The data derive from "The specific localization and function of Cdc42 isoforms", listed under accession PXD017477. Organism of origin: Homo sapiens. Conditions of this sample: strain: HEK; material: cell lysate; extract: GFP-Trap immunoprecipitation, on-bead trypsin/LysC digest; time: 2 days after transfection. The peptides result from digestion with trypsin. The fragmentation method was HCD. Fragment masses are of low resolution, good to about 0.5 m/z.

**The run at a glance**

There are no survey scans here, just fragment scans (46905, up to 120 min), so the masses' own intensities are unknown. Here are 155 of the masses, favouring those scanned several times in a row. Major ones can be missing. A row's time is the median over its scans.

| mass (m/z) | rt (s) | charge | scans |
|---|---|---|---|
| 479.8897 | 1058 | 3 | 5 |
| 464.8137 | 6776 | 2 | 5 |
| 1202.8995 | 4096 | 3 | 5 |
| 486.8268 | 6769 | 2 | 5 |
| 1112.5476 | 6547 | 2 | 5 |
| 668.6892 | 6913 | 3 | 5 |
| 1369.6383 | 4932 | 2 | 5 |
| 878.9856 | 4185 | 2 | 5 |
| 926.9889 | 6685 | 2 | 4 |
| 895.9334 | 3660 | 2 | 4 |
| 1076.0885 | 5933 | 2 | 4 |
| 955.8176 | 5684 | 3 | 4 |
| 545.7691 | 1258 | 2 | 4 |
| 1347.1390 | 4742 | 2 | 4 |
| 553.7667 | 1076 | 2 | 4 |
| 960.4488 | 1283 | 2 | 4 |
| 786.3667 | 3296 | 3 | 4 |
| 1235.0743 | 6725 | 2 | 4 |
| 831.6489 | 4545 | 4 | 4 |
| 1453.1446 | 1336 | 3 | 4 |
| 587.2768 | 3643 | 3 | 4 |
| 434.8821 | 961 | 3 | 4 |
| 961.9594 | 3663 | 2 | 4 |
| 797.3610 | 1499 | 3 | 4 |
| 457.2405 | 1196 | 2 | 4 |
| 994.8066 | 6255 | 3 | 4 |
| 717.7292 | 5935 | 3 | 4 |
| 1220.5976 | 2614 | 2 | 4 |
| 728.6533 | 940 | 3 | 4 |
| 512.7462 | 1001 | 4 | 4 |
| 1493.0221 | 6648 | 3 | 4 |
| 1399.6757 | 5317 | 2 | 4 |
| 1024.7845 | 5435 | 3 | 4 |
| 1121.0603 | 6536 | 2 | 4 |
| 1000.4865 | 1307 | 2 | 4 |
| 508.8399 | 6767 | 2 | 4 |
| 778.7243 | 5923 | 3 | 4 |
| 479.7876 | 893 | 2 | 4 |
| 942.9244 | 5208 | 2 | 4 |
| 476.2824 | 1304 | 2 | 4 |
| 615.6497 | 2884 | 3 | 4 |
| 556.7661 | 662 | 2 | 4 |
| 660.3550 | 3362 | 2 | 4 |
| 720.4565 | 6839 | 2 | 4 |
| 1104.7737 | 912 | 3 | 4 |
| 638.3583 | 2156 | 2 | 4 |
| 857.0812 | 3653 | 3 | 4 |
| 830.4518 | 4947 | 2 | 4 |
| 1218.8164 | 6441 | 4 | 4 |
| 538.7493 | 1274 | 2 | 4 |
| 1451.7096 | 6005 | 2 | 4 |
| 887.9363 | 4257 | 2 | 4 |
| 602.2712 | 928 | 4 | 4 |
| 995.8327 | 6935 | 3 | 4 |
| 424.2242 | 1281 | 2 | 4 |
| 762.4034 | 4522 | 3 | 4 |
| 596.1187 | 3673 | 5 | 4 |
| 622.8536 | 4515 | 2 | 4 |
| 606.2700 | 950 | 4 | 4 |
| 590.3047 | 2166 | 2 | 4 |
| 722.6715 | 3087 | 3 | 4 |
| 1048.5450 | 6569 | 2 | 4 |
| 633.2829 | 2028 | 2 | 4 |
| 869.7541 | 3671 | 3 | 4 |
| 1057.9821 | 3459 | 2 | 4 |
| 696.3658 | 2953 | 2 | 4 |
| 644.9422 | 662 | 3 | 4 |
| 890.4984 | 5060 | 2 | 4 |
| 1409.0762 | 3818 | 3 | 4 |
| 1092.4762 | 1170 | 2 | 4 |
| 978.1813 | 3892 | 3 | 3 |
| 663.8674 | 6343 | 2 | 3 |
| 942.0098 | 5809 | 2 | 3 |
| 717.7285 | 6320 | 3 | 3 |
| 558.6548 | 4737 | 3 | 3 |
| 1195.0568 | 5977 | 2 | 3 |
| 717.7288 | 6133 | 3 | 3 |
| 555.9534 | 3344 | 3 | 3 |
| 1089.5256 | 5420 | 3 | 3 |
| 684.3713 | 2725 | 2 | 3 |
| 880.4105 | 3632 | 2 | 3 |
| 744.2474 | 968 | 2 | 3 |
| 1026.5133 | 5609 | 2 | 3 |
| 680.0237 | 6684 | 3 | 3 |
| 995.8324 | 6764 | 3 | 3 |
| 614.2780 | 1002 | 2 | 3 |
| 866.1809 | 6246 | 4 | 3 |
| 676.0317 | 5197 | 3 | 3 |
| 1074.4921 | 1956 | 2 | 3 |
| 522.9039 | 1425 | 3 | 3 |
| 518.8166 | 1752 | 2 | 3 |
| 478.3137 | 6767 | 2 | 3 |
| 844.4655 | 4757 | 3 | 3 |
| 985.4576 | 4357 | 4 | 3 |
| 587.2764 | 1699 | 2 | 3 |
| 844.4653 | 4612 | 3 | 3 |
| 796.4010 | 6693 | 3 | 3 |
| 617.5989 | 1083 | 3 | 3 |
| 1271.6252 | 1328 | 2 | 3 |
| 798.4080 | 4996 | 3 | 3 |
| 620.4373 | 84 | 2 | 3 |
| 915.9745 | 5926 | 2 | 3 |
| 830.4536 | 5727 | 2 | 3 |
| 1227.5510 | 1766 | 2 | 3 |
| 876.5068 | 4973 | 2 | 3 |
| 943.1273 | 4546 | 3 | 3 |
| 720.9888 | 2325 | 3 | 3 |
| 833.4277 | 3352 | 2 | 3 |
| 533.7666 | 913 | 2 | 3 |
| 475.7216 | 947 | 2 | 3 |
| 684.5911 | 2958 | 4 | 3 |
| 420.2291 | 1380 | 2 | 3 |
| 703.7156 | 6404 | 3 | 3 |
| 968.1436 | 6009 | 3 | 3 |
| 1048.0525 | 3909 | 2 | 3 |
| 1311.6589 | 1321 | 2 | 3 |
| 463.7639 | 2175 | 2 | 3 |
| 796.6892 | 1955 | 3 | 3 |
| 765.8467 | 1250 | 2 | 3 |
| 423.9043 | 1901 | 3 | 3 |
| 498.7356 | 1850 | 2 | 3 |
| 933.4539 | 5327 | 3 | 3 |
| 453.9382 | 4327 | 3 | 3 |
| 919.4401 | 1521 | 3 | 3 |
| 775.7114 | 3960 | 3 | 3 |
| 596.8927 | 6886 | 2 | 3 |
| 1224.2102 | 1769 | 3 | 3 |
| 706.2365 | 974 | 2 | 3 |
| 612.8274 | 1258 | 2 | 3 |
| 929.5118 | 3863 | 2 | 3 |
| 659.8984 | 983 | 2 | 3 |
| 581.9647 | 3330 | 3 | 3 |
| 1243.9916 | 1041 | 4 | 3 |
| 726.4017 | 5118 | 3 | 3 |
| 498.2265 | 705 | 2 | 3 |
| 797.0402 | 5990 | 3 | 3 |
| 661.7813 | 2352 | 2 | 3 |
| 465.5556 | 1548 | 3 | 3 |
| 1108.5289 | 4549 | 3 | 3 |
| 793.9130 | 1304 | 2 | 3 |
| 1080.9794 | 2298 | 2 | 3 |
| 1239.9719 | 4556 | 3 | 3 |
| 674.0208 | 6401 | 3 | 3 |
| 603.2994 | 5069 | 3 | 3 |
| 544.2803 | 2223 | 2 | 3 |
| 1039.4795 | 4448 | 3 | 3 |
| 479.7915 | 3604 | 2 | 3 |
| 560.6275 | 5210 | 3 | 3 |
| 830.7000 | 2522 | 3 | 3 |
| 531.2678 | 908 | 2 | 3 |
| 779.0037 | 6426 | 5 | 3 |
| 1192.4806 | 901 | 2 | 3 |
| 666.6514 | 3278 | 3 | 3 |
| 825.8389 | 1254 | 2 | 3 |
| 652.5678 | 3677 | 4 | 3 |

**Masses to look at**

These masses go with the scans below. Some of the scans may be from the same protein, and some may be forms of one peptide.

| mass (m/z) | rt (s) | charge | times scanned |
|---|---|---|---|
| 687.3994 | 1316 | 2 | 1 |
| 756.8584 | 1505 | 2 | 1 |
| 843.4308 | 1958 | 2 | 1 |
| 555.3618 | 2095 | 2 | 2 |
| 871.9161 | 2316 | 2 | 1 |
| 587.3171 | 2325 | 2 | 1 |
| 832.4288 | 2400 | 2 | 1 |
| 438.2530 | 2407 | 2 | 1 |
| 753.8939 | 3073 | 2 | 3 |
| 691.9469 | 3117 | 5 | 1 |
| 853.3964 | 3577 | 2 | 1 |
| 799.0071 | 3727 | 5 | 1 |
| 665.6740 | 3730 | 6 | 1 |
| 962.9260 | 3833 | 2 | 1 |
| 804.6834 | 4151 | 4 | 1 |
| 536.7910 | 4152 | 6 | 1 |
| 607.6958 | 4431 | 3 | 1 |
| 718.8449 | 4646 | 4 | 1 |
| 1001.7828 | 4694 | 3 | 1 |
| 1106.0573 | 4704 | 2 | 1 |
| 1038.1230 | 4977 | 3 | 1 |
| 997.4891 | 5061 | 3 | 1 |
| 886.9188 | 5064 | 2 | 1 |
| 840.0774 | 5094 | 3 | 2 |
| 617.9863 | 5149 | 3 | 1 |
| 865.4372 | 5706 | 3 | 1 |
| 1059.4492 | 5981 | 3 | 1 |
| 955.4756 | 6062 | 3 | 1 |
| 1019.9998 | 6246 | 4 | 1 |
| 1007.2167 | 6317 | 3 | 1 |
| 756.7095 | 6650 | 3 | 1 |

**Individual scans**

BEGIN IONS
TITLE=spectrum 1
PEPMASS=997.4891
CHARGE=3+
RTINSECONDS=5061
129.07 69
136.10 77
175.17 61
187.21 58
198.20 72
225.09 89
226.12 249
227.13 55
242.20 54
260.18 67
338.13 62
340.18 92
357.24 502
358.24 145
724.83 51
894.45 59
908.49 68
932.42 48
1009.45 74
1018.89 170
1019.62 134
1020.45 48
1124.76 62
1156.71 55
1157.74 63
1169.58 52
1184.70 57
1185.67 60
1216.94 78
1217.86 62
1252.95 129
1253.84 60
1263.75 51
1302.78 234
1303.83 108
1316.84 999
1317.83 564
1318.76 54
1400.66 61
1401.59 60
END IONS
Best hit: SHLGAENNIDLVLNVEDFDVESKFER isolated at M+1, 0.75
Fragment assignments: 175.17 -> y(1), 198.20 -> b(4)^2, 225.09 -> b(2), 226.12 -> y(3)^2, 338.13 -> b(3), 894.45 -> y(7), 1009.45 -> y(8), 1018.89 -> y(17)-17^2 or y(17)-18^2, 1263.75 -> b(12), 1400.66 -> y(11), 1401.59 -> y(11) iso1

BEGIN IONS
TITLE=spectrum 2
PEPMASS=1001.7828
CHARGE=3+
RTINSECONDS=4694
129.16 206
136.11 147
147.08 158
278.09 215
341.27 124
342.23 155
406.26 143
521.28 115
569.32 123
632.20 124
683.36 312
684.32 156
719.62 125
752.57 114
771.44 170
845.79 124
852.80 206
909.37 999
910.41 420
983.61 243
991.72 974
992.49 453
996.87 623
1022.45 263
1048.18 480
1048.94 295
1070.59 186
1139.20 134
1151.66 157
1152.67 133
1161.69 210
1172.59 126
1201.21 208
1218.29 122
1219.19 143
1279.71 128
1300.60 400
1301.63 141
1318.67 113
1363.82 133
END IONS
Best hit: unknown

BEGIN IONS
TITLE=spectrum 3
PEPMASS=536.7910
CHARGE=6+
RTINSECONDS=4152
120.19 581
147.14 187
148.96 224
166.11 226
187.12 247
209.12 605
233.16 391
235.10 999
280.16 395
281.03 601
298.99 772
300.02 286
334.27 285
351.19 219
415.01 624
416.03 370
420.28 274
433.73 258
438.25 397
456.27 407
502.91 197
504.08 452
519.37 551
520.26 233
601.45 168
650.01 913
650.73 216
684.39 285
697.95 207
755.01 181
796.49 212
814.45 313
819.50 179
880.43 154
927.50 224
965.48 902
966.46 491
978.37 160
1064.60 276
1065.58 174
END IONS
Best hit: AHAASVFLTLLHFDSPPIPHVPHRGELEK, 0.90
Fragment assignments: 120.19 -> Imm-F, 147.14 -> y(1), 209.12 -> b(2), 280.16 -> b(3), 351.19 -> b(4), 420.28 -> b(5)-18, 438.25 -> b(5), 601.45 -> y(10)^2, 650.01 -> y(11)^2, 684.39 -> b(7), 755.01 -> y(13)^2, 880.43 -> b(9)-18, 965.48 -> y(8), 966.46 -> y(8) iso1, 978.37 -> y(17)^2, 1064.60 -> y(9), 1065.58 -> y(9) iso1

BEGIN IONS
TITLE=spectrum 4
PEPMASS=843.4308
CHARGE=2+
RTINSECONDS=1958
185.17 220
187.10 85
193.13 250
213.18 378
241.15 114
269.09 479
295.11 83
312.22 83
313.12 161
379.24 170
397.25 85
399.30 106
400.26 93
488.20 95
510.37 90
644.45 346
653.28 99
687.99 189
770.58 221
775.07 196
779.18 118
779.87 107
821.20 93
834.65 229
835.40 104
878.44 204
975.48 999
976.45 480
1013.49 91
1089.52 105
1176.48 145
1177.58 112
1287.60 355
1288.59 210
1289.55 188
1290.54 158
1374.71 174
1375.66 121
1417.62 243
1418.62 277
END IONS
Best hit: VLVSPTNPPGATSSCQK, 0.90
Fragment assignments: 185.17 -> a(2), 213.18 -> b(2), 312.22 -> b(3), 399.30 -> b(4), 488.20 -> y(10)^2, 644.45 -> y(13)^2, 653.28 -> y(6), 687.99 -> y(14)^2, 834.65 -> parent-18^2, 835.40 -> parent-17^2, 878.44 -> y(9), 975.48 -> y(10), 976.45 -> y(10) iso1, 1089.52 -> y(11), 1287.60 -> y(13), 1288.59 -> y(13) iso1, 1374.71 -> y(14), 1375.66 -> y(14) iso1

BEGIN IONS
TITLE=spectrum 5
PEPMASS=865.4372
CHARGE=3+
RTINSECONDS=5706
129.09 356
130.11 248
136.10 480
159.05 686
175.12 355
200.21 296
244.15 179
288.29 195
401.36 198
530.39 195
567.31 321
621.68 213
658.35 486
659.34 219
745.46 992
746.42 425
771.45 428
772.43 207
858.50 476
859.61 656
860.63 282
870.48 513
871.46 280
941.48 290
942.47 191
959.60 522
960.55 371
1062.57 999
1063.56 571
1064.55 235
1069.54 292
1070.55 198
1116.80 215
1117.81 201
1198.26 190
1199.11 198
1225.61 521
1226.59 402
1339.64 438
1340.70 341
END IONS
Best hit: VDKDAELVAQWNYCTLSQEILR, 0.90
Fragment assignments: 136.10 -> Imm-Y, 159.05 -> Imm-W, 175.12 -> y(1), 288.29 -> y(2), 401.36 -> y(3), 530.39 -> y(4), 658.35 -> y(5) or b(6), 745.46 -> y(6), 746.42 -> y(6) iso1, 771.45 -> b(7), 772.43 -> b(7) iso1, 858.50 -> y(7), 859.61 -> parent-18^3, 870.48 -> b(8), 871.46 -> b(8) iso1, 941.48 -> b(9), 942.47 -> b(9) iso1, 959.60 -> y(8), 960.55 -> y(8) iso1, 1062.57 -> y(9), 1063.56 -> y(9) iso1, 1069.54 -> b(10), 1070.55 -> b(10) iso1, 1225.61 -> y(10), 1226.59 -> y(10) iso1, 1339.64 -> y(11), 1340.70 -> y(11) iso1

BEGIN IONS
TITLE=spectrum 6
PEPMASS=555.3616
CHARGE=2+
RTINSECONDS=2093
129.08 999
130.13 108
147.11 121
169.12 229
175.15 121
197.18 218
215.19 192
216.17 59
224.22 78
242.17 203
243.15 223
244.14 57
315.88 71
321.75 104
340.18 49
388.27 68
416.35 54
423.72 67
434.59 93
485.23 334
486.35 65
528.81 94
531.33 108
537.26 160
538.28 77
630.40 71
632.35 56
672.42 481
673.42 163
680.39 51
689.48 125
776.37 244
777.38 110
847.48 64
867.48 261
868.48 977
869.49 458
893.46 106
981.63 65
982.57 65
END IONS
Best hit: KLNIGPAIRK, 0.90
Fragment assignments: 129.08 -> y(1)-18, 147.11 -> y(1), 224.22 -> b(2)-18, 242.17 -> b(2), 416.35 -> y(3), 868.48 -> y(8), 869.49 -> y(8) iso1, 981.63 -> y(9)

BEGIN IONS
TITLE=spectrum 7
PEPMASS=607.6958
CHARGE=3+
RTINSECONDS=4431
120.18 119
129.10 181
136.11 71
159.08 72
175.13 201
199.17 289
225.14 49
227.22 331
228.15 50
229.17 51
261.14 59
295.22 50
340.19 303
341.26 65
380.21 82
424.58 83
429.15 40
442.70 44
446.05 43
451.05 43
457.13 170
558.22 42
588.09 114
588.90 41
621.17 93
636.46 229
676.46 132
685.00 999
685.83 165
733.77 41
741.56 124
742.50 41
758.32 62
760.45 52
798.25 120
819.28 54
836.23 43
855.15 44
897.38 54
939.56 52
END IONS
Best hit: LLLLPPPSASSAFRVPR, 0.90
Fragment assignments: 120.18 -> Imm-F, 175.13 -> y(1), 199.17 -> a(2), 227.22 -> b(2), 340.19 -> b(3), 424.58 -> y(12)^3, 457.13 -> y(13)^3, 588.09 -> y(11)^2, 636.46 -> y(12)^2, 685.00 -> y(13)^2, 741.56 -> y(14)^2, 798.25 -> y(15)^2

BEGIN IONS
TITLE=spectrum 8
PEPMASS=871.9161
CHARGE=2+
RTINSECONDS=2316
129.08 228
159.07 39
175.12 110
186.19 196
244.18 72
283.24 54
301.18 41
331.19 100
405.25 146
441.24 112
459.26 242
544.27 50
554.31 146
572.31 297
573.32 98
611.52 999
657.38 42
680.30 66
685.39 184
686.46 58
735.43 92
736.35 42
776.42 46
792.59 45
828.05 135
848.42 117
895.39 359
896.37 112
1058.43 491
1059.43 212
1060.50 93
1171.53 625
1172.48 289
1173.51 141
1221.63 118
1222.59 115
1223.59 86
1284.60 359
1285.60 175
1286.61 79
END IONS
Best hit: TGDGKILYSQCGDVMR, 0.90
Fragment assignments: 159.07 -> b(2), 175.12 -> y(1), 331.19 -> b(4), 405.25 -> y(3), 441.24 -> b(5)-18, 459.26 -> b(5), 544.27 -> a(6), 554.31 -> b(6)-18, 572.31 -> b(6), 573.32 -> b(6) iso1, 657.38 -> a(7), 680.30 -> y(6), 685.39 -> b(7), 686.46 -> b(7) iso1, 735.43 -> y(13)^2, 848.42 -> b(8), 895.39 -> y(8), 896.37 -> y(8) iso1, 1058.43 -> y(9), 1059.43 -> y(9) iso1, 1171.53 -> y(10), 1172.48 -> y(10) iso1, 1223.59 -> b(12), 1284.60 -> y(11), 1285.60 -> y(11) iso1

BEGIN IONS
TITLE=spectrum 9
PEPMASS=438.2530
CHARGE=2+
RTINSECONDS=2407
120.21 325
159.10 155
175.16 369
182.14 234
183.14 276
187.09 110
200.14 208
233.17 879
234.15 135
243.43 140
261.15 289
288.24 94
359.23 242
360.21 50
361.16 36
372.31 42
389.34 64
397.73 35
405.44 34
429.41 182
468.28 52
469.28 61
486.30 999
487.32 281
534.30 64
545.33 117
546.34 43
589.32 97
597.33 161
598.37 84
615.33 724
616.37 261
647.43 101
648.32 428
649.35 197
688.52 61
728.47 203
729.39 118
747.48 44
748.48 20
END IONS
Best hit: FLEPTLR, 0.99
Fragment assignments: 175.16 -> y(1), 233.17 -> a(2), 261.15 -> b(2), 288.24 -> y(2), 389.34 -> y(3), 429.41 -> parent-18^2, 468.28 -> y(4)-18, 486.30 -> y(4), 487.32 -> b(4), 597.33 -> y(5)-18, 615.33 -> y(5), 616.37 -> y(5) iso1, 728.47 -> y(6), 729.39 -> y(6) iso1

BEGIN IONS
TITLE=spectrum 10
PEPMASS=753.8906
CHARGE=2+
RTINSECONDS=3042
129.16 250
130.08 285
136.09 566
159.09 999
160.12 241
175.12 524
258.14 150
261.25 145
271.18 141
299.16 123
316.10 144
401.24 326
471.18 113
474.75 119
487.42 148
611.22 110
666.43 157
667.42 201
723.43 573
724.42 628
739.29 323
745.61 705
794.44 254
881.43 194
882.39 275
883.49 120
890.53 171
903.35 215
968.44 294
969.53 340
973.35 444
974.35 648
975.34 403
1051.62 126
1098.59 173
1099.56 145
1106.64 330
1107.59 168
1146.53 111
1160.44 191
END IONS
Best hit: REDCLPYAATVLR, 0.90
Fragment assignments: 129.16 -> a(1), 136.09 -> Imm-Y, 175.12 -> y(1), 258.14 -> a(2), 271.18 -> y(2)-17, 316.10 -> y(6)^2, 401.24 -> b(3), 471.18 -> y(4)-17, 474.75 -> b(8)^2, 611.22 -> y(11)^2, 890.53 -> y(8), 1106.64 -> y(10), 1107.59 -> y(10) iso1

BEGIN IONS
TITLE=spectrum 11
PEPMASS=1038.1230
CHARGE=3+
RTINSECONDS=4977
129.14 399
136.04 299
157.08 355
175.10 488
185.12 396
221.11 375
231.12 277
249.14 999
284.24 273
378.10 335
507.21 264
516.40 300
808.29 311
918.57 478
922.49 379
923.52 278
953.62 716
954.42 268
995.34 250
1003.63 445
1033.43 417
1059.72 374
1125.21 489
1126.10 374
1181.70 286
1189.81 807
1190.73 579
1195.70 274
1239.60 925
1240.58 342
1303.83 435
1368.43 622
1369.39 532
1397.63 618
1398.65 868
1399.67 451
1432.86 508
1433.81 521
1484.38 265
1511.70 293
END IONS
Best hit: M[+15.9949]TEEEVEMLVAGHEDSNGCINYEELVR, 0.90
Fragment assignments: 136.04 -> Imm-Y, 157.08 -> y(1)-18, 175.10 -> y(1), 221.11 -> a(2), 231.12 -> b(2)-18, 249.14 -> b(2), 378.10 -> b(3), 507.21 -> b(4), 516.40 -> y(4), 808.29 -> y(6), 922.49 -> y(7), 923.52 -> y(7) iso1, 953.62 -> y(17)^2, 995.34 -> b(8), 1059.72 -> y(19)^2, 1125.21 -> y(20)^2, 1189.81 -> y(21)^2, 1195.70 -> y(10), 1303.83 -> y(23)^2, 1368.43 -> y(24)^2, 1432.86 -> y(25)^2, 1511.70 -> y(13)

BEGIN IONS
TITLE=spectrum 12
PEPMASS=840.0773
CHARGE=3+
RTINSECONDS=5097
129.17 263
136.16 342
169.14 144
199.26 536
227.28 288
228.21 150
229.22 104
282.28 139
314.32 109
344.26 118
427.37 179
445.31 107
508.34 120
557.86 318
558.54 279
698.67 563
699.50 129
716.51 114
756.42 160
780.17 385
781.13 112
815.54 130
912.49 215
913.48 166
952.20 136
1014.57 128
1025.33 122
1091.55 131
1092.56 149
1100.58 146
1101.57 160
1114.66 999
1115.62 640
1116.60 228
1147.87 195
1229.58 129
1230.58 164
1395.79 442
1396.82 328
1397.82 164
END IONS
Best hit: unknown

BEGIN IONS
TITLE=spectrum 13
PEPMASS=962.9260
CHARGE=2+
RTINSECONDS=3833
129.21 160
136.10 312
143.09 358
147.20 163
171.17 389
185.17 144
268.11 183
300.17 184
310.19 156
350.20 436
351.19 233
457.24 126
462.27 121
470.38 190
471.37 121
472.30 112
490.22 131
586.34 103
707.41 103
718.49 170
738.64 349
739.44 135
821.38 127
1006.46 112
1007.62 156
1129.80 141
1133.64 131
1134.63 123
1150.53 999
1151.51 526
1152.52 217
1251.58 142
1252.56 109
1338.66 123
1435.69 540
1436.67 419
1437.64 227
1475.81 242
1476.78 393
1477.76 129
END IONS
Best hit: GLECSPSTPTMNSYFYK, 0.90
Fragment assignments: 129.21 -> y(1)-18, 136.10 -> Imm-Y, 143.09 -> a(2), 147.20 -> y(1), 171.17 -> b(2), 300.17 -> b(3), 310.19 -> y(2), 457.24 -> y(3), 462.27 -> a(5), 490.22 -> b(5), 707.41 -> y(5), 718.49 -> y(12)^2, 821.38 -> y(6), 1150.53 -> y(9), 1151.51 -> y(9) iso1, 1251.58 -> y(10), 1252.56 -> y(10) iso1, 1338.66 -> y(11), 1435.69 -> y(12), 1436.67 -> y(12) iso1

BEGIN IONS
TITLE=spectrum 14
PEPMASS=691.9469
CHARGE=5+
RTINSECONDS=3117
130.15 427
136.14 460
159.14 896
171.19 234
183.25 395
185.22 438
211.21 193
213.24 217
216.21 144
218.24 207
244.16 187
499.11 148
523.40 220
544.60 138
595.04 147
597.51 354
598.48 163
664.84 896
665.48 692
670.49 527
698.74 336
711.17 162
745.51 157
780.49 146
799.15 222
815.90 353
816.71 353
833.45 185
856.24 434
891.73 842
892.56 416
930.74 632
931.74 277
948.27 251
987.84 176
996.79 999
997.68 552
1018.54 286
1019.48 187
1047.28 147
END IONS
Best hit: no confident match

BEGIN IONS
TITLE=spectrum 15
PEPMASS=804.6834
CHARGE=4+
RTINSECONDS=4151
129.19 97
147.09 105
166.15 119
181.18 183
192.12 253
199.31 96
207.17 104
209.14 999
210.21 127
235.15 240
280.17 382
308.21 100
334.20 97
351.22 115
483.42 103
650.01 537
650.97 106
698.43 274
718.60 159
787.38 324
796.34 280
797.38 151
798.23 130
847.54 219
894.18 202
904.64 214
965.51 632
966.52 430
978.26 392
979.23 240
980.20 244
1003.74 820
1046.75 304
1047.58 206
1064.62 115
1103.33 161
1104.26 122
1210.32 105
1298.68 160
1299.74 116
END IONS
The same neutral mass as scan 3, at another charge and at about the same time. Recurring here: scan 3's b(2), b(3), b(4), y(1), y(8), y(9), y(11)^2 and y(17)^2.
Best hit: AHAASVFLTLLHFDSPPIPHVPHRGELEK, 0.90
Fragment assignments: 129.19 -> y(1)-18, 147.09 -> y(1), 181.18 -> a(2), 192.12 -> b(2)-17, 209.14 -> b(2), 280.17 -> b(3), 351.22 -> b(4), 483.42 -> y(8)^2, 650.01 -> y(11)^2, 904.64 -> y(16)^2, 965.51 -> y(8), 966.52 -> y(8) iso1, 978.26 -> y(17)^2, 1046.75 -> y(18)^2, 1064.62 -> y(9), 1103.33 -> y(19)^2, 1210.32 -> y(21)^2, 1298.68 -> y(11), 1299.74 -> y(11) iso1

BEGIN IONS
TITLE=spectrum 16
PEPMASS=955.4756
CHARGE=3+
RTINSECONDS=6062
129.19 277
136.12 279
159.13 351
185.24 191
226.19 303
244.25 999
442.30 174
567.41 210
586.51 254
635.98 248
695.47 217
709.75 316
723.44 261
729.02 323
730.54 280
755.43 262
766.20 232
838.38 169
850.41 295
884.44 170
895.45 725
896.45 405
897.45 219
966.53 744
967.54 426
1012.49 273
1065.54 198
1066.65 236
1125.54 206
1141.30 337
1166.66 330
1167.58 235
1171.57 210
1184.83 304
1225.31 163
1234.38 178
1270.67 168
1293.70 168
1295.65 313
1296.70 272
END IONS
Best hit: ALESAVQHETLNYIGLLDCVAEYQGK, 0.90
Fragment assignments: 129.19 -> y(1)-18, 136.12 -> Imm-Y, 185.24 -> b(2), 695.47 -> y(6), 729.02 -> b(13)^2, 1012.49 -> y(9), 1066.65 -> b(10), 1125.54 -> y(10), 1293.70 -> b(12), 1295.65 -> y(12), 1296.70 -> y(12) iso1

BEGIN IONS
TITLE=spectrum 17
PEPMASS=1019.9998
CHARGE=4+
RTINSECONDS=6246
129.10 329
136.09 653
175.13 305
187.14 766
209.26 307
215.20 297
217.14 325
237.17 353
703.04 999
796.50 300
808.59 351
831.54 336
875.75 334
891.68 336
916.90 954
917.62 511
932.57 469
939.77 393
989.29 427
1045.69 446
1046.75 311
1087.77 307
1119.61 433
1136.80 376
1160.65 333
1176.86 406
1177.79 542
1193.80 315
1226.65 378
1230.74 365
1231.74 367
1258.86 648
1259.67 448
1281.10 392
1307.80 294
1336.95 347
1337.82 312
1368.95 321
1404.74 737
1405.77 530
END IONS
Best hit: TLPADQKPECRPYWEKDDASMPLPFDLTDIVSELR isolated at M+1, 0.30
Fragment assignments: 136.09 -> Imm-Y, 175.13 -> y(1), 187.14 -> a(2), 209.26 -> y(3)^2, 215.20 -> b(2), 703.04 -> y(12)^2, 831.54 -> y(7), 891.68 -> b(23)^3, 932.57 -> y(8), 1045.69 -> y(9), 1046.75 -> y(9) iso1, 1160.65 -> y(10), 1193.80 -> y(30)^3, 1231.74 -> b(21)^2, 1307.80 -> y(11), 1336.95 -> b(23)^2, 1404.74 -> y(12), 1405.77 -> y(12) iso1

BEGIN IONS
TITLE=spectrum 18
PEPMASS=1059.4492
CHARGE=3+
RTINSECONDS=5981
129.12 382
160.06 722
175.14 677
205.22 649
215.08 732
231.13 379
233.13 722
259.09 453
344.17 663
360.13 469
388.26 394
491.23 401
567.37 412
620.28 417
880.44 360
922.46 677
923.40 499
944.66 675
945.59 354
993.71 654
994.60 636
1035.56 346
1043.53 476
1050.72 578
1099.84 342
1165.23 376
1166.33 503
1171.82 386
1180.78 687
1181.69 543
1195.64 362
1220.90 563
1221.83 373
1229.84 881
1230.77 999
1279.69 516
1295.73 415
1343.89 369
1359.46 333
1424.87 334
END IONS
Relative to scan 11, the neutral mass is about 63.98 Da heavier. Shared peaks include that scan's y(1), y(7) and y(10).
Best hit: MTEEEVEMLVAGHEDS[+79.9663]NGCINYEELVR, 0.80
Fragment assignments: 175.14 -> y(1), 205.22 -> a(2), 215.08 -> b(2)-18, 233.13 -> b(2), 344.17 -> b(3)-18, 491.23 -> b(4), 620.28 -> b(5), 922.46 -> y(7), 923.40 -> y(7) iso1, 944.66 -> y(17)-98^2, 993.71 -> y(17)^2, 1035.56 -> y(8), 1050.72 -> y(19)-98^2, 1099.84 -> y(19)^2, 1165.23 -> y(20)^2, 1180.78 -> y(21)-98^2, 1195.64 -> y(10), 1229.84 -> y(21)^2, 1343.89 -> y(23)^2

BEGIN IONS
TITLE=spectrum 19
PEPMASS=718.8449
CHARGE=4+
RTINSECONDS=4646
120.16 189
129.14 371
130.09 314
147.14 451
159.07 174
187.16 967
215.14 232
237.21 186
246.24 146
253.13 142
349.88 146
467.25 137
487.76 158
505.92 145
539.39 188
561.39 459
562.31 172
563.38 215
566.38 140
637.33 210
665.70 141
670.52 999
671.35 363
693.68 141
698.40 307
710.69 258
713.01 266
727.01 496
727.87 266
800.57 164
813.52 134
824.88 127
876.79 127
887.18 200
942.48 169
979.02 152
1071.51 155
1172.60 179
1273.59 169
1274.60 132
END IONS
Best hit: TLDHVLTHGCFDIFTTEEDHPFAVK, 0.90
Fragment assignments: 120.16 -> Imm-F, 129.14 -> y(1)-18, 147.14 -> y(1), 159.07 -> y(3)^2, 187.16 -> a(2), 215.14 -> b(2), 246.24 -> y(2), 349.88 -> y(6)^2, 467.25 -> b(4), 487.76 -> b(9)^2, 539.39 -> b(10)^2, 561.39 -> y(5), 562.31 -> y(5) iso1, 566.38 -> b(5), 637.33 -> y(11)^2, 670.52 -> b(12)^2, 698.40 -> y(6), 710.69 -> y(12)^2, 727.01 -> b(13)^2, 800.57 -> b(14)^2, 813.52 -> y(7), 824.88 -> y(14)^2, 876.79 -> b(23)^3, 942.48 -> y(8), 1071.51 -> y(9), 1172.60 -> y(10), 1273.59 -> y(11), 1274.60 -> y(11) iso1

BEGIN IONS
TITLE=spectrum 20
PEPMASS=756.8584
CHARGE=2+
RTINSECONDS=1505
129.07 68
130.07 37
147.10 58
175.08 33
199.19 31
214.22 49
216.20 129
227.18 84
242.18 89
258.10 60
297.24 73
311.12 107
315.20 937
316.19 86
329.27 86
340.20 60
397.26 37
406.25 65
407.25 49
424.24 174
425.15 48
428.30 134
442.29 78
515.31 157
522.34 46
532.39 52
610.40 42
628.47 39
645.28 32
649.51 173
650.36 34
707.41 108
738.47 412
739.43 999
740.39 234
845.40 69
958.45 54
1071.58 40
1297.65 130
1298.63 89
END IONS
Best hit: SQPELIEAHTCER, 0.90
Fragment assignments: 175.08 -> y(1), 199.19 -> b(2)-17, 216.20 -> b(2), 424.24 -> b(4)-18, 442.29 -> b(4), 628.47 -> y(5)-17, 645.28 -> y(5), 649.51 -> y(11)^2, 845.40 -> y(7), 958.45 -> y(8), 1071.58 -> y(9), 1297.65 -> y(11), 1298.63 -> y(11) iso1

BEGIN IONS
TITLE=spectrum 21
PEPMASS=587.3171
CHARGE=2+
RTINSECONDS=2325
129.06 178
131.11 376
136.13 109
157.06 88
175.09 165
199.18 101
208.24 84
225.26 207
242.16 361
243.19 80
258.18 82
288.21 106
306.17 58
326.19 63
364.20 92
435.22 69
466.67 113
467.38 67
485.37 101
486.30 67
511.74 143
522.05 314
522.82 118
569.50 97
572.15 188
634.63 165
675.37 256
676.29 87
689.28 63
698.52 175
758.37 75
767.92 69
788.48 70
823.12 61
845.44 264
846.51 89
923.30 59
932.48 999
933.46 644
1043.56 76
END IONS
Best hit: LQSGICHLFR, 0.90
Fragment assignments: 157.06 -> y(1)-18, 175.09 -> y(1), 225.26 -> b(2)-17, 242.16 -> b(2), 435.22 -> y(3), 466.67 -> y(8)^2, 522.05 -> y(9)-18^2, 675.37 -> y(5), 676.29 -> y(5) iso1, 788.48 -> y(6), 845.44 -> y(7), 846.51 -> y(7) iso1, 932.48 -> y(8), 933.46 -> y(8) iso1, 1043.56 -> y(9)-17

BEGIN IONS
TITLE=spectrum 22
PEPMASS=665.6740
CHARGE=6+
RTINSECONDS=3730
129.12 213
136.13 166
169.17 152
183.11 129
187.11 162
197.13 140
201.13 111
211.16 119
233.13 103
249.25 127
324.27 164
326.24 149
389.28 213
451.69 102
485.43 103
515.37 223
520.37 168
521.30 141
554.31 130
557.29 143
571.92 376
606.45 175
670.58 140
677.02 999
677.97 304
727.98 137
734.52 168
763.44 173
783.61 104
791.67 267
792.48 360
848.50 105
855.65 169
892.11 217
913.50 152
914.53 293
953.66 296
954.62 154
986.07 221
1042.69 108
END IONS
Best hit: WHNLPAHQGAVQDQPYQLPVEIDPLIASNTGMHRR, 0.90
Fragment assignments: 136.13 -> Imm-Y, 324.27 -> b(2), 515.37 -> y(9)^2, 571.92 -> y(10)^2, 606.45 -> b(11)^2, 670.58 -> b(12)^2, 677.02 -> y(12)^2, 727.98 -> b(13)^2 or b(19)^3, 734.52 -> y(13)^2, 855.65 -> y(15)^2, 953.66 -> y(17)^2, 986.07 -> b(17)^2, 1042.69 -> b(18)^2

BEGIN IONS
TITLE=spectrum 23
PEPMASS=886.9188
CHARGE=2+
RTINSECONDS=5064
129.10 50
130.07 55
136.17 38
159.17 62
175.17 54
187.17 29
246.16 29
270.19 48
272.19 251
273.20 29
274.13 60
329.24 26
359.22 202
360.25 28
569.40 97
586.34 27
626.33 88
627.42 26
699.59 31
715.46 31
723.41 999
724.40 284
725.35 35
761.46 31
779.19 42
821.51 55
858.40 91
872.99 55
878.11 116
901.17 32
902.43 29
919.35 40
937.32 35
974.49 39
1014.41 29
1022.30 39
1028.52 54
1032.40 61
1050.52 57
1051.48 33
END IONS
Best hit: ICS[-18.0106]WM[+15.9949]GTGLCPGPLSPR, 0.20 or ICSWM[+15.9949]GT[-18.0106]GLCPGPLSPR, 0.15
Fragment assignments (best match): 159.17 -> Imm-W, 175.17 -> y(1), 272.19 -> y(2), 359.22 -> y(3), 360.25 -> y(3) iso1, 569.40 -> y(5), 626.33 -> y(6), 627.42 -> y(6) iso1, 723.41 -> y(7), 724.40 -> y(7) iso1, 878.11 -> parent-18^2, 1032.40 -> b(10)-18, 1050.52 -> b(10), 1051.48 -> b(10) iso1

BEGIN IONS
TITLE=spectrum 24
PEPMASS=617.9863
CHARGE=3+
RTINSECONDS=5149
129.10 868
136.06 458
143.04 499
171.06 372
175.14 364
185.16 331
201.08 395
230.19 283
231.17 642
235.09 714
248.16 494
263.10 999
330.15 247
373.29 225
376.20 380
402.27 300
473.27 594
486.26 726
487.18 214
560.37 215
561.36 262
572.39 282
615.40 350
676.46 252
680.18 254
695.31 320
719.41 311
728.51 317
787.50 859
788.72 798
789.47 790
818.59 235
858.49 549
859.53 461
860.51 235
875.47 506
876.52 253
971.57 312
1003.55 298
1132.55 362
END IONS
Against scan 9, this peptide measures about 976.45 Da heavier. Shared peaks include scan 9's y(1), y(4), y(5) and y(6).
Best hit: QFPCEPFKFLEPTLR, 0.90
Fragment assignments: 175.14 -> y(1), 248.16 -> a(2), 373.29 -> b(3), 486.26 -> y(4), 487.18 -> y(4) iso1, 615.40 -> y(5), 728.51 -> y(6), 875.47 -> y(7), 876.52 -> y(7) iso1, 1003.55 -> y(8)

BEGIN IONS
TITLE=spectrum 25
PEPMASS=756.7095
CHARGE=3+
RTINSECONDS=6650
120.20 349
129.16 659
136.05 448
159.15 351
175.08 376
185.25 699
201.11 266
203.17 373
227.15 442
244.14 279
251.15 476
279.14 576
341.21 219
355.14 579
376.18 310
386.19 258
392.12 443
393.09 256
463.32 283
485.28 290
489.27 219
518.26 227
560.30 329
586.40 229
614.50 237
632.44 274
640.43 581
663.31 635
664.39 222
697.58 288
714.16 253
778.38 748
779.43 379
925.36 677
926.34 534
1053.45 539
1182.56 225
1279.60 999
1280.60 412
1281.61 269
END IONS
Best hit: FMLVLASNLPEQFDCAINSR, 0.90
Fragment assignments: 120.20 -> Imm-F, 175.08 -> y(1), 244.14 -> y(2)-18, 251.15 -> a(2), 279.14 -> b(2), 376.18 -> y(3), 392.12 -> b(3), 463.32 -> y(8)^2 or a(4), 489.27 -> y(4), 560.30 -> y(5), 586.40 -> b(5)-18, 640.43 -> y(11)^2, 663.31 -> y(6), 664.39 -> y(6) iso1, 778.38 -> y(7), 779.43 -> y(7) iso1, 925.36 -> y(8), 1053.45 -> y(9), 1182.56 -> y(10), 1279.60 -> y(11), 1280.60 -> y(11) iso1

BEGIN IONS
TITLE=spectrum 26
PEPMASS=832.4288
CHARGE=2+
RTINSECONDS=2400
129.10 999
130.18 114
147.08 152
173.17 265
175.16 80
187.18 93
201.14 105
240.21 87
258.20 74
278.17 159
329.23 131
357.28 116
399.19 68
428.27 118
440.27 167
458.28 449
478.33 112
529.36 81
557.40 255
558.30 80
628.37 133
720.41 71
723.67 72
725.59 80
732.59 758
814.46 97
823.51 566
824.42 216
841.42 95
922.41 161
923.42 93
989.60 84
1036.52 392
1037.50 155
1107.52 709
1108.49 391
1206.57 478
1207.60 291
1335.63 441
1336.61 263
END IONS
Best hit: SIKEVANVCNQSLMK, 0.90
Fragment assignments: 129.10 -> y(1)-18, 147.08 -> y(1), 173.17 -> a(2), 201.14 -> b(2), 278.17 -> y(2), 329.23 -> b(3), 440.27 -> b(4)-18, 458.28 -> b(4), 478.33 -> y(4), 529.36 -> a(5), 557.40 -> b(5), 558.30 -> b(5) iso1, 628.37 -> b(6), 720.41 -> y(6), 723.67 -> y(13)-18^2, 732.59 -> y(13)^2, 841.42 -> b(8), 922.41 -> y(8), 923.42 -> y(8) iso1, 1036.52 -> y(9), 1037.50 -> y(9) iso1, 1107.52 -> y(10), 1108.49 -> y(10) iso1, 1206.57 -> y(11), 1207.60 -> y(11) iso1, 1335.63 -> y(12), 1336.61 -> y(12) iso1

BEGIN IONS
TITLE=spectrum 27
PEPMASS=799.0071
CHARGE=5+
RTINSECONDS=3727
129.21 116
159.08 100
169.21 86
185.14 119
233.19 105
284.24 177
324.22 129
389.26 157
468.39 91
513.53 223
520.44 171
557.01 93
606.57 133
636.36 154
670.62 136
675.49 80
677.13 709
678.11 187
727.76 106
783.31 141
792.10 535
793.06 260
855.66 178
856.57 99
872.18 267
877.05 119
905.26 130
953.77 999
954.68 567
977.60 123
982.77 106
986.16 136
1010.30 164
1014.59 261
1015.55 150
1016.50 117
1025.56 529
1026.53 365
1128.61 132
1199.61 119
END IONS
Best hit: WHNLPAHQGAVQDQPYQLPVEIDPLIASNTGMHRR isolated at M+2, 0.85
Fragment assignments: 159.08 -> Imm-W, 324.22 -> b(2), 468.39 -> y(3), 557.01 -> b(10)^2, 606.57 -> b(11)^2, 636.36 -> y(17)^3, 670.62 -> b(12)^2, 677.13 -> y(12)^2, 727.76 -> b(13)^2 or b(19)^3, 792.10 -> b(14)^2, 855.66 -> y(15)^2, 905.26 -> y(16)^2, 953.77 -> y(17)^2, 986.16 -> b(17)^2, 1010.30 -> y(18)^2

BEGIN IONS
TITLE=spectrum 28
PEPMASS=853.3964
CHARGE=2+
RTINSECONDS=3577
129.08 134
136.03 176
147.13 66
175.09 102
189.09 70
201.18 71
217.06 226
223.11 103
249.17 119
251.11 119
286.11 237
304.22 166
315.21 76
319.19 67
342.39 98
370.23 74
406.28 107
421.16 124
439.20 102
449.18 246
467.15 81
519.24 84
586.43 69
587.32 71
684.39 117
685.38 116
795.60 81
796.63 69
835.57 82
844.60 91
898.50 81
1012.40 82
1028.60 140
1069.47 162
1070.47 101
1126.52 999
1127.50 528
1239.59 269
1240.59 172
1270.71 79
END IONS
Best hit: SESYIGGNCYILSGSR, 0.90
Fragment assignments: 136.03 -> Imm-Y, 175.09 -> y(1), 189.09 -> a(2), 217.06 -> b(2), 286.11 -> b(3)-18, 304.22 -> b(3), 319.19 -> y(3), 406.28 -> y(4), 439.20 -> a(4), 449.18 -> b(4)-18, 467.15 -> b(4), 519.24 -> y(5), 795.60 -> y(7), 844.60 -> parent-18^2, 898.50 -> y(8), 1012.40 -> y(9), 1069.47 -> y(10), 1070.47 -> y(10) iso1, 1126.52 -> y(11), 1127.50 -> y(11) iso1, 1239.59 -> y(12), 1240.59 -> y(12) iso1

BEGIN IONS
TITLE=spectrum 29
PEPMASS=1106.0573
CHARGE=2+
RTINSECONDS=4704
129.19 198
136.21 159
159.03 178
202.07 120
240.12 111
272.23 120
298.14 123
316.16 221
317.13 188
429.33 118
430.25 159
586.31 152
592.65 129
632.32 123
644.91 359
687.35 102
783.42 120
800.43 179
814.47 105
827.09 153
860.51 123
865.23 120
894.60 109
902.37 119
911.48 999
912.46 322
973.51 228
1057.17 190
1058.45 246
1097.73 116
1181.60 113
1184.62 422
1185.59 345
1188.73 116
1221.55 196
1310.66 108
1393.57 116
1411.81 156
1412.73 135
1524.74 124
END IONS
Best hit: NSDIEKITEDSAVTTFEALK, 0.90
Fragment assignments: 129.19 -> y(1)-18, 202.07 -> b(2), 317.13 -> b(3), 430.25 -> b(4), 687.35 -> b(6), 783.42 -> b(7)-17, 800.43 -> b(7), 827.09 -> y(15)^2, 1181.60 -> y(11), 1310.66 -> y(12), 1411.81 -> y(13), 1412.73 -> y(13) iso1, 1524.74 -> y(14)

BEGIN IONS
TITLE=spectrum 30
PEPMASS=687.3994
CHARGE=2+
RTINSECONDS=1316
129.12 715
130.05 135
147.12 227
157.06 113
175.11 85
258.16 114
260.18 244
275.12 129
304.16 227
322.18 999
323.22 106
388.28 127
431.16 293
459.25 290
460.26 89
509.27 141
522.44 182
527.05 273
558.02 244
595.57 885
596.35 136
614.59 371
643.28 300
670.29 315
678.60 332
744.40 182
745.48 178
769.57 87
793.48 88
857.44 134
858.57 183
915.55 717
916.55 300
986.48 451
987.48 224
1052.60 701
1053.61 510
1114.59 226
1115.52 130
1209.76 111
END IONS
Best hit: ALHHGIDLEKIK, 0.99
Fragment assignments: 129.12 -> y(1)-18, 147.12 -> y(1), 157.06 -> a(2), 260.18 -> y(2), 304.16 -> b(3)-18, 322.18 -> b(3), 388.28 -> y(3), 431.16 -> a(4), 459.25 -> b(4), 460.26 -> b(4) iso1, 527.05 -> y(9)^2, 558.02 -> b(10)^2, 595.57 -> y(10)^2, 614.59 -> b(11)^2, 678.60 -> parent-18^2, 744.40 -> b(7), 745.48 -> y(6), 857.44 -> b(8), 858.57 -> y(7), 915.55 -> y(8), 916.55 -> y(8) iso1, 986.48 -> b(9), 987.48 -> b(9) iso1, 1052.60 -> y(9), 1053.61 -> y(9) iso1, 1114.59 -> b(10), 1115.52 -> b(10) iso1, 1209.76 -> b(11)-18

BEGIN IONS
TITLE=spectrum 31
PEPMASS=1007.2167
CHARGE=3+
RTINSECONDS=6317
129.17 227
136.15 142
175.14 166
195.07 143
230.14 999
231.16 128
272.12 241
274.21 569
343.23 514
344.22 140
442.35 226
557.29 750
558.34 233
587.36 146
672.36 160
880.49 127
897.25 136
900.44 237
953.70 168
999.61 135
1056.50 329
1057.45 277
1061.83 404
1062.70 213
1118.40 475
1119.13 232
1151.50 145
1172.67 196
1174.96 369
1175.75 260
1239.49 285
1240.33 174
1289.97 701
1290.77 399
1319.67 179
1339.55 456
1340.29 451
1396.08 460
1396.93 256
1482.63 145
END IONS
Best hit: TQIVTEIISEIRAPIVTVGVNNDPADVR, 0.99
Fragment assignments: 175.14 -> y(1), 195.07 -> y(3)^2, 230.14 -> b(2), 274.21 -> y(2), 343.23 -> b(3), 442.35 -> b(4), 557.29 -> y(5), 558.34 -> y(5) iso1, 672.36 -> y(6) or b(6), 880.49 -> b(8)-18, 897.25 -> y(17)^2, 900.44 -> y(8), 953.70 -> y(18)^2, 999.61 -> y(9), 1056.50 -> y(10), 1057.45 -> y(10) iso1, 1061.83 -> y(20)^2, 1118.40 -> y(21)^2, 1174.96 -> y(22)^2 or b(22)^2, 1239.49 -> y(23)^2, 1289.97 -> y(24)^2, 1339.55 -> y(25)^2, 1396.08 -> y(26)^2

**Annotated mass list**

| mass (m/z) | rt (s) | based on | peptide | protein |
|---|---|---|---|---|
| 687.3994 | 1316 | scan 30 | ALHHGIDLEKIK | DARS1 |
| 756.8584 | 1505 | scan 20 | SQPELIEAHTCER | TBCD |
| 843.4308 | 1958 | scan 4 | VLVSPTNPPGATSSCQK | USO1 |
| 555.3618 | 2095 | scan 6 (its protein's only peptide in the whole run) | KLNIGPAIRK | BOLL (rests on one peptide) |
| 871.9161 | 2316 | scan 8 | TGDGKILYSQCGDVMR | MYL6 |
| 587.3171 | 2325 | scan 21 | LQSGICHLFR | DARS1 |
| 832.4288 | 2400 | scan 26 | SIKEVANVCNQSLMK | VAC14 |
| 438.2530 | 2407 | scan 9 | FLEPTLR | DARS1 |
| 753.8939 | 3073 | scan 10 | REDCLPYAATVLR | TBCD |
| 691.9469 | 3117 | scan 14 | unassigned | - |
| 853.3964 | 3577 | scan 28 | SESYIGGNCYILSGSR | LRBA |
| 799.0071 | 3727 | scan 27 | WHNLPAHQGAVQDQPYQLPVEIDPLIASNTGMHRR isolated at M+2 | LRBA |
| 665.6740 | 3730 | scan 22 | WHNLPAHQGAVQDQPYQLPVEIDPLIASNTGMHRR | LRBA |
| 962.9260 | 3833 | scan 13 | GLECSPSTPTMNSYFYK | VAC14 |
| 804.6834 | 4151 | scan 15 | AHAASVFLTLLHFDSPPIPHVPHRGELEK | TBCD |
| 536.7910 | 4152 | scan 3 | AHAASVFLTLLHFDSPPIPHVPHRGELEK | TBCD |
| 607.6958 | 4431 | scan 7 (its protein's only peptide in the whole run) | LLLLPPPSASSAFRVPR | PRPSAP1 (rests on one peptide) |
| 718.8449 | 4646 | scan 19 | TLDHVLTHGCFDIFTTEEDHPFAVK | TBCD |
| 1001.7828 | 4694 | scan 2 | unassigned | - |
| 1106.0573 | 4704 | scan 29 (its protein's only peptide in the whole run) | NSDIEKITEDSAVTTFEALK | RNF220 (rests on one peptide) |
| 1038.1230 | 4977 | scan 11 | M[+15.9949]TEEEVEMLVAGHEDSNGCINYEELVR | a variant or close relative of MYL6 |
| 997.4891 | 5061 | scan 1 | SHLGAENNIDLVLNVEDFDVESKFER isolated at M+1 (uncertain) | CLPTM1L, if the peptide is right |
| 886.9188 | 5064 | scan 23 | ICS[-18.0106]WM[+15.9949]GTGLCPGPLSPR (only a guess) | ATAD3B, if the peptide is right |
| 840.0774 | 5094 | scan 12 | unassigned | - |
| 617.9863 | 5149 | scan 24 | QFPCEPFKFLEPTLR | DARS1 |
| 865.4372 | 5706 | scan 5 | VDKDAELVAQWNYCTLSQEILR | RTF2 |
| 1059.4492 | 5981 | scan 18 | MTEEEVEMLVAGHEDS[+79.9663]NGCINYEELVR (uncertain) | a variant or close relative of MYL6, if the peptide is right |
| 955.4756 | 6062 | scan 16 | ALESAVQHETLNYIGLLDCVAEYQGK | MGME1 |
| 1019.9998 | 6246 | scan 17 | TLPADQKPECRPYWEKDDASMPLPFDLTDIVSELR isolated at M+1 (only a guess) | FTO, if the peptide is right |
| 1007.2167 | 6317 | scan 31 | TQIVTEIISEIRAPIVTVGVNNDPADVR | NCAPG |
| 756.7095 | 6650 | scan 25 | FMLVLASNLPEQFDCAINSR | ATAD3B |

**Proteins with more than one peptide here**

- Scans 3, 10, 15, 19 and 20: 4 peptides of Tubulin-specific chaperone D (TBCD, Q9BTW9). These scans cover residues 266-278, 889-901, 919-947 and 1046-1070 of its 1192 residues.
- Scans 8 and 11: 2 peptides of Myosin light polypeptide 6 (MYL6, P60660) or of its close relatives. Scan 18 may belong here too.
- Scans 9, 21, 24 and 30: 4 peptides of Aspartate--tRNA ligase, cytoplasmic (DARS1, P14868). These scans cover residues 198-207, 331-345 and 442-453 of its 501 residues.
- Scans 13 and 26: 2 peptides of Protein VAC14 homolog (VAC14, Q08AM6). These scans cover residues 316-330 and 513-529 of its 782 residues.
- Scans 22, 27 and 28: 2 peptides of Lipopolysaccharide-responsive and beige-like anchor protein (LRBA, P50851). These scans cover residues 2550-2584 and 2647-2662 of its 2863 residues.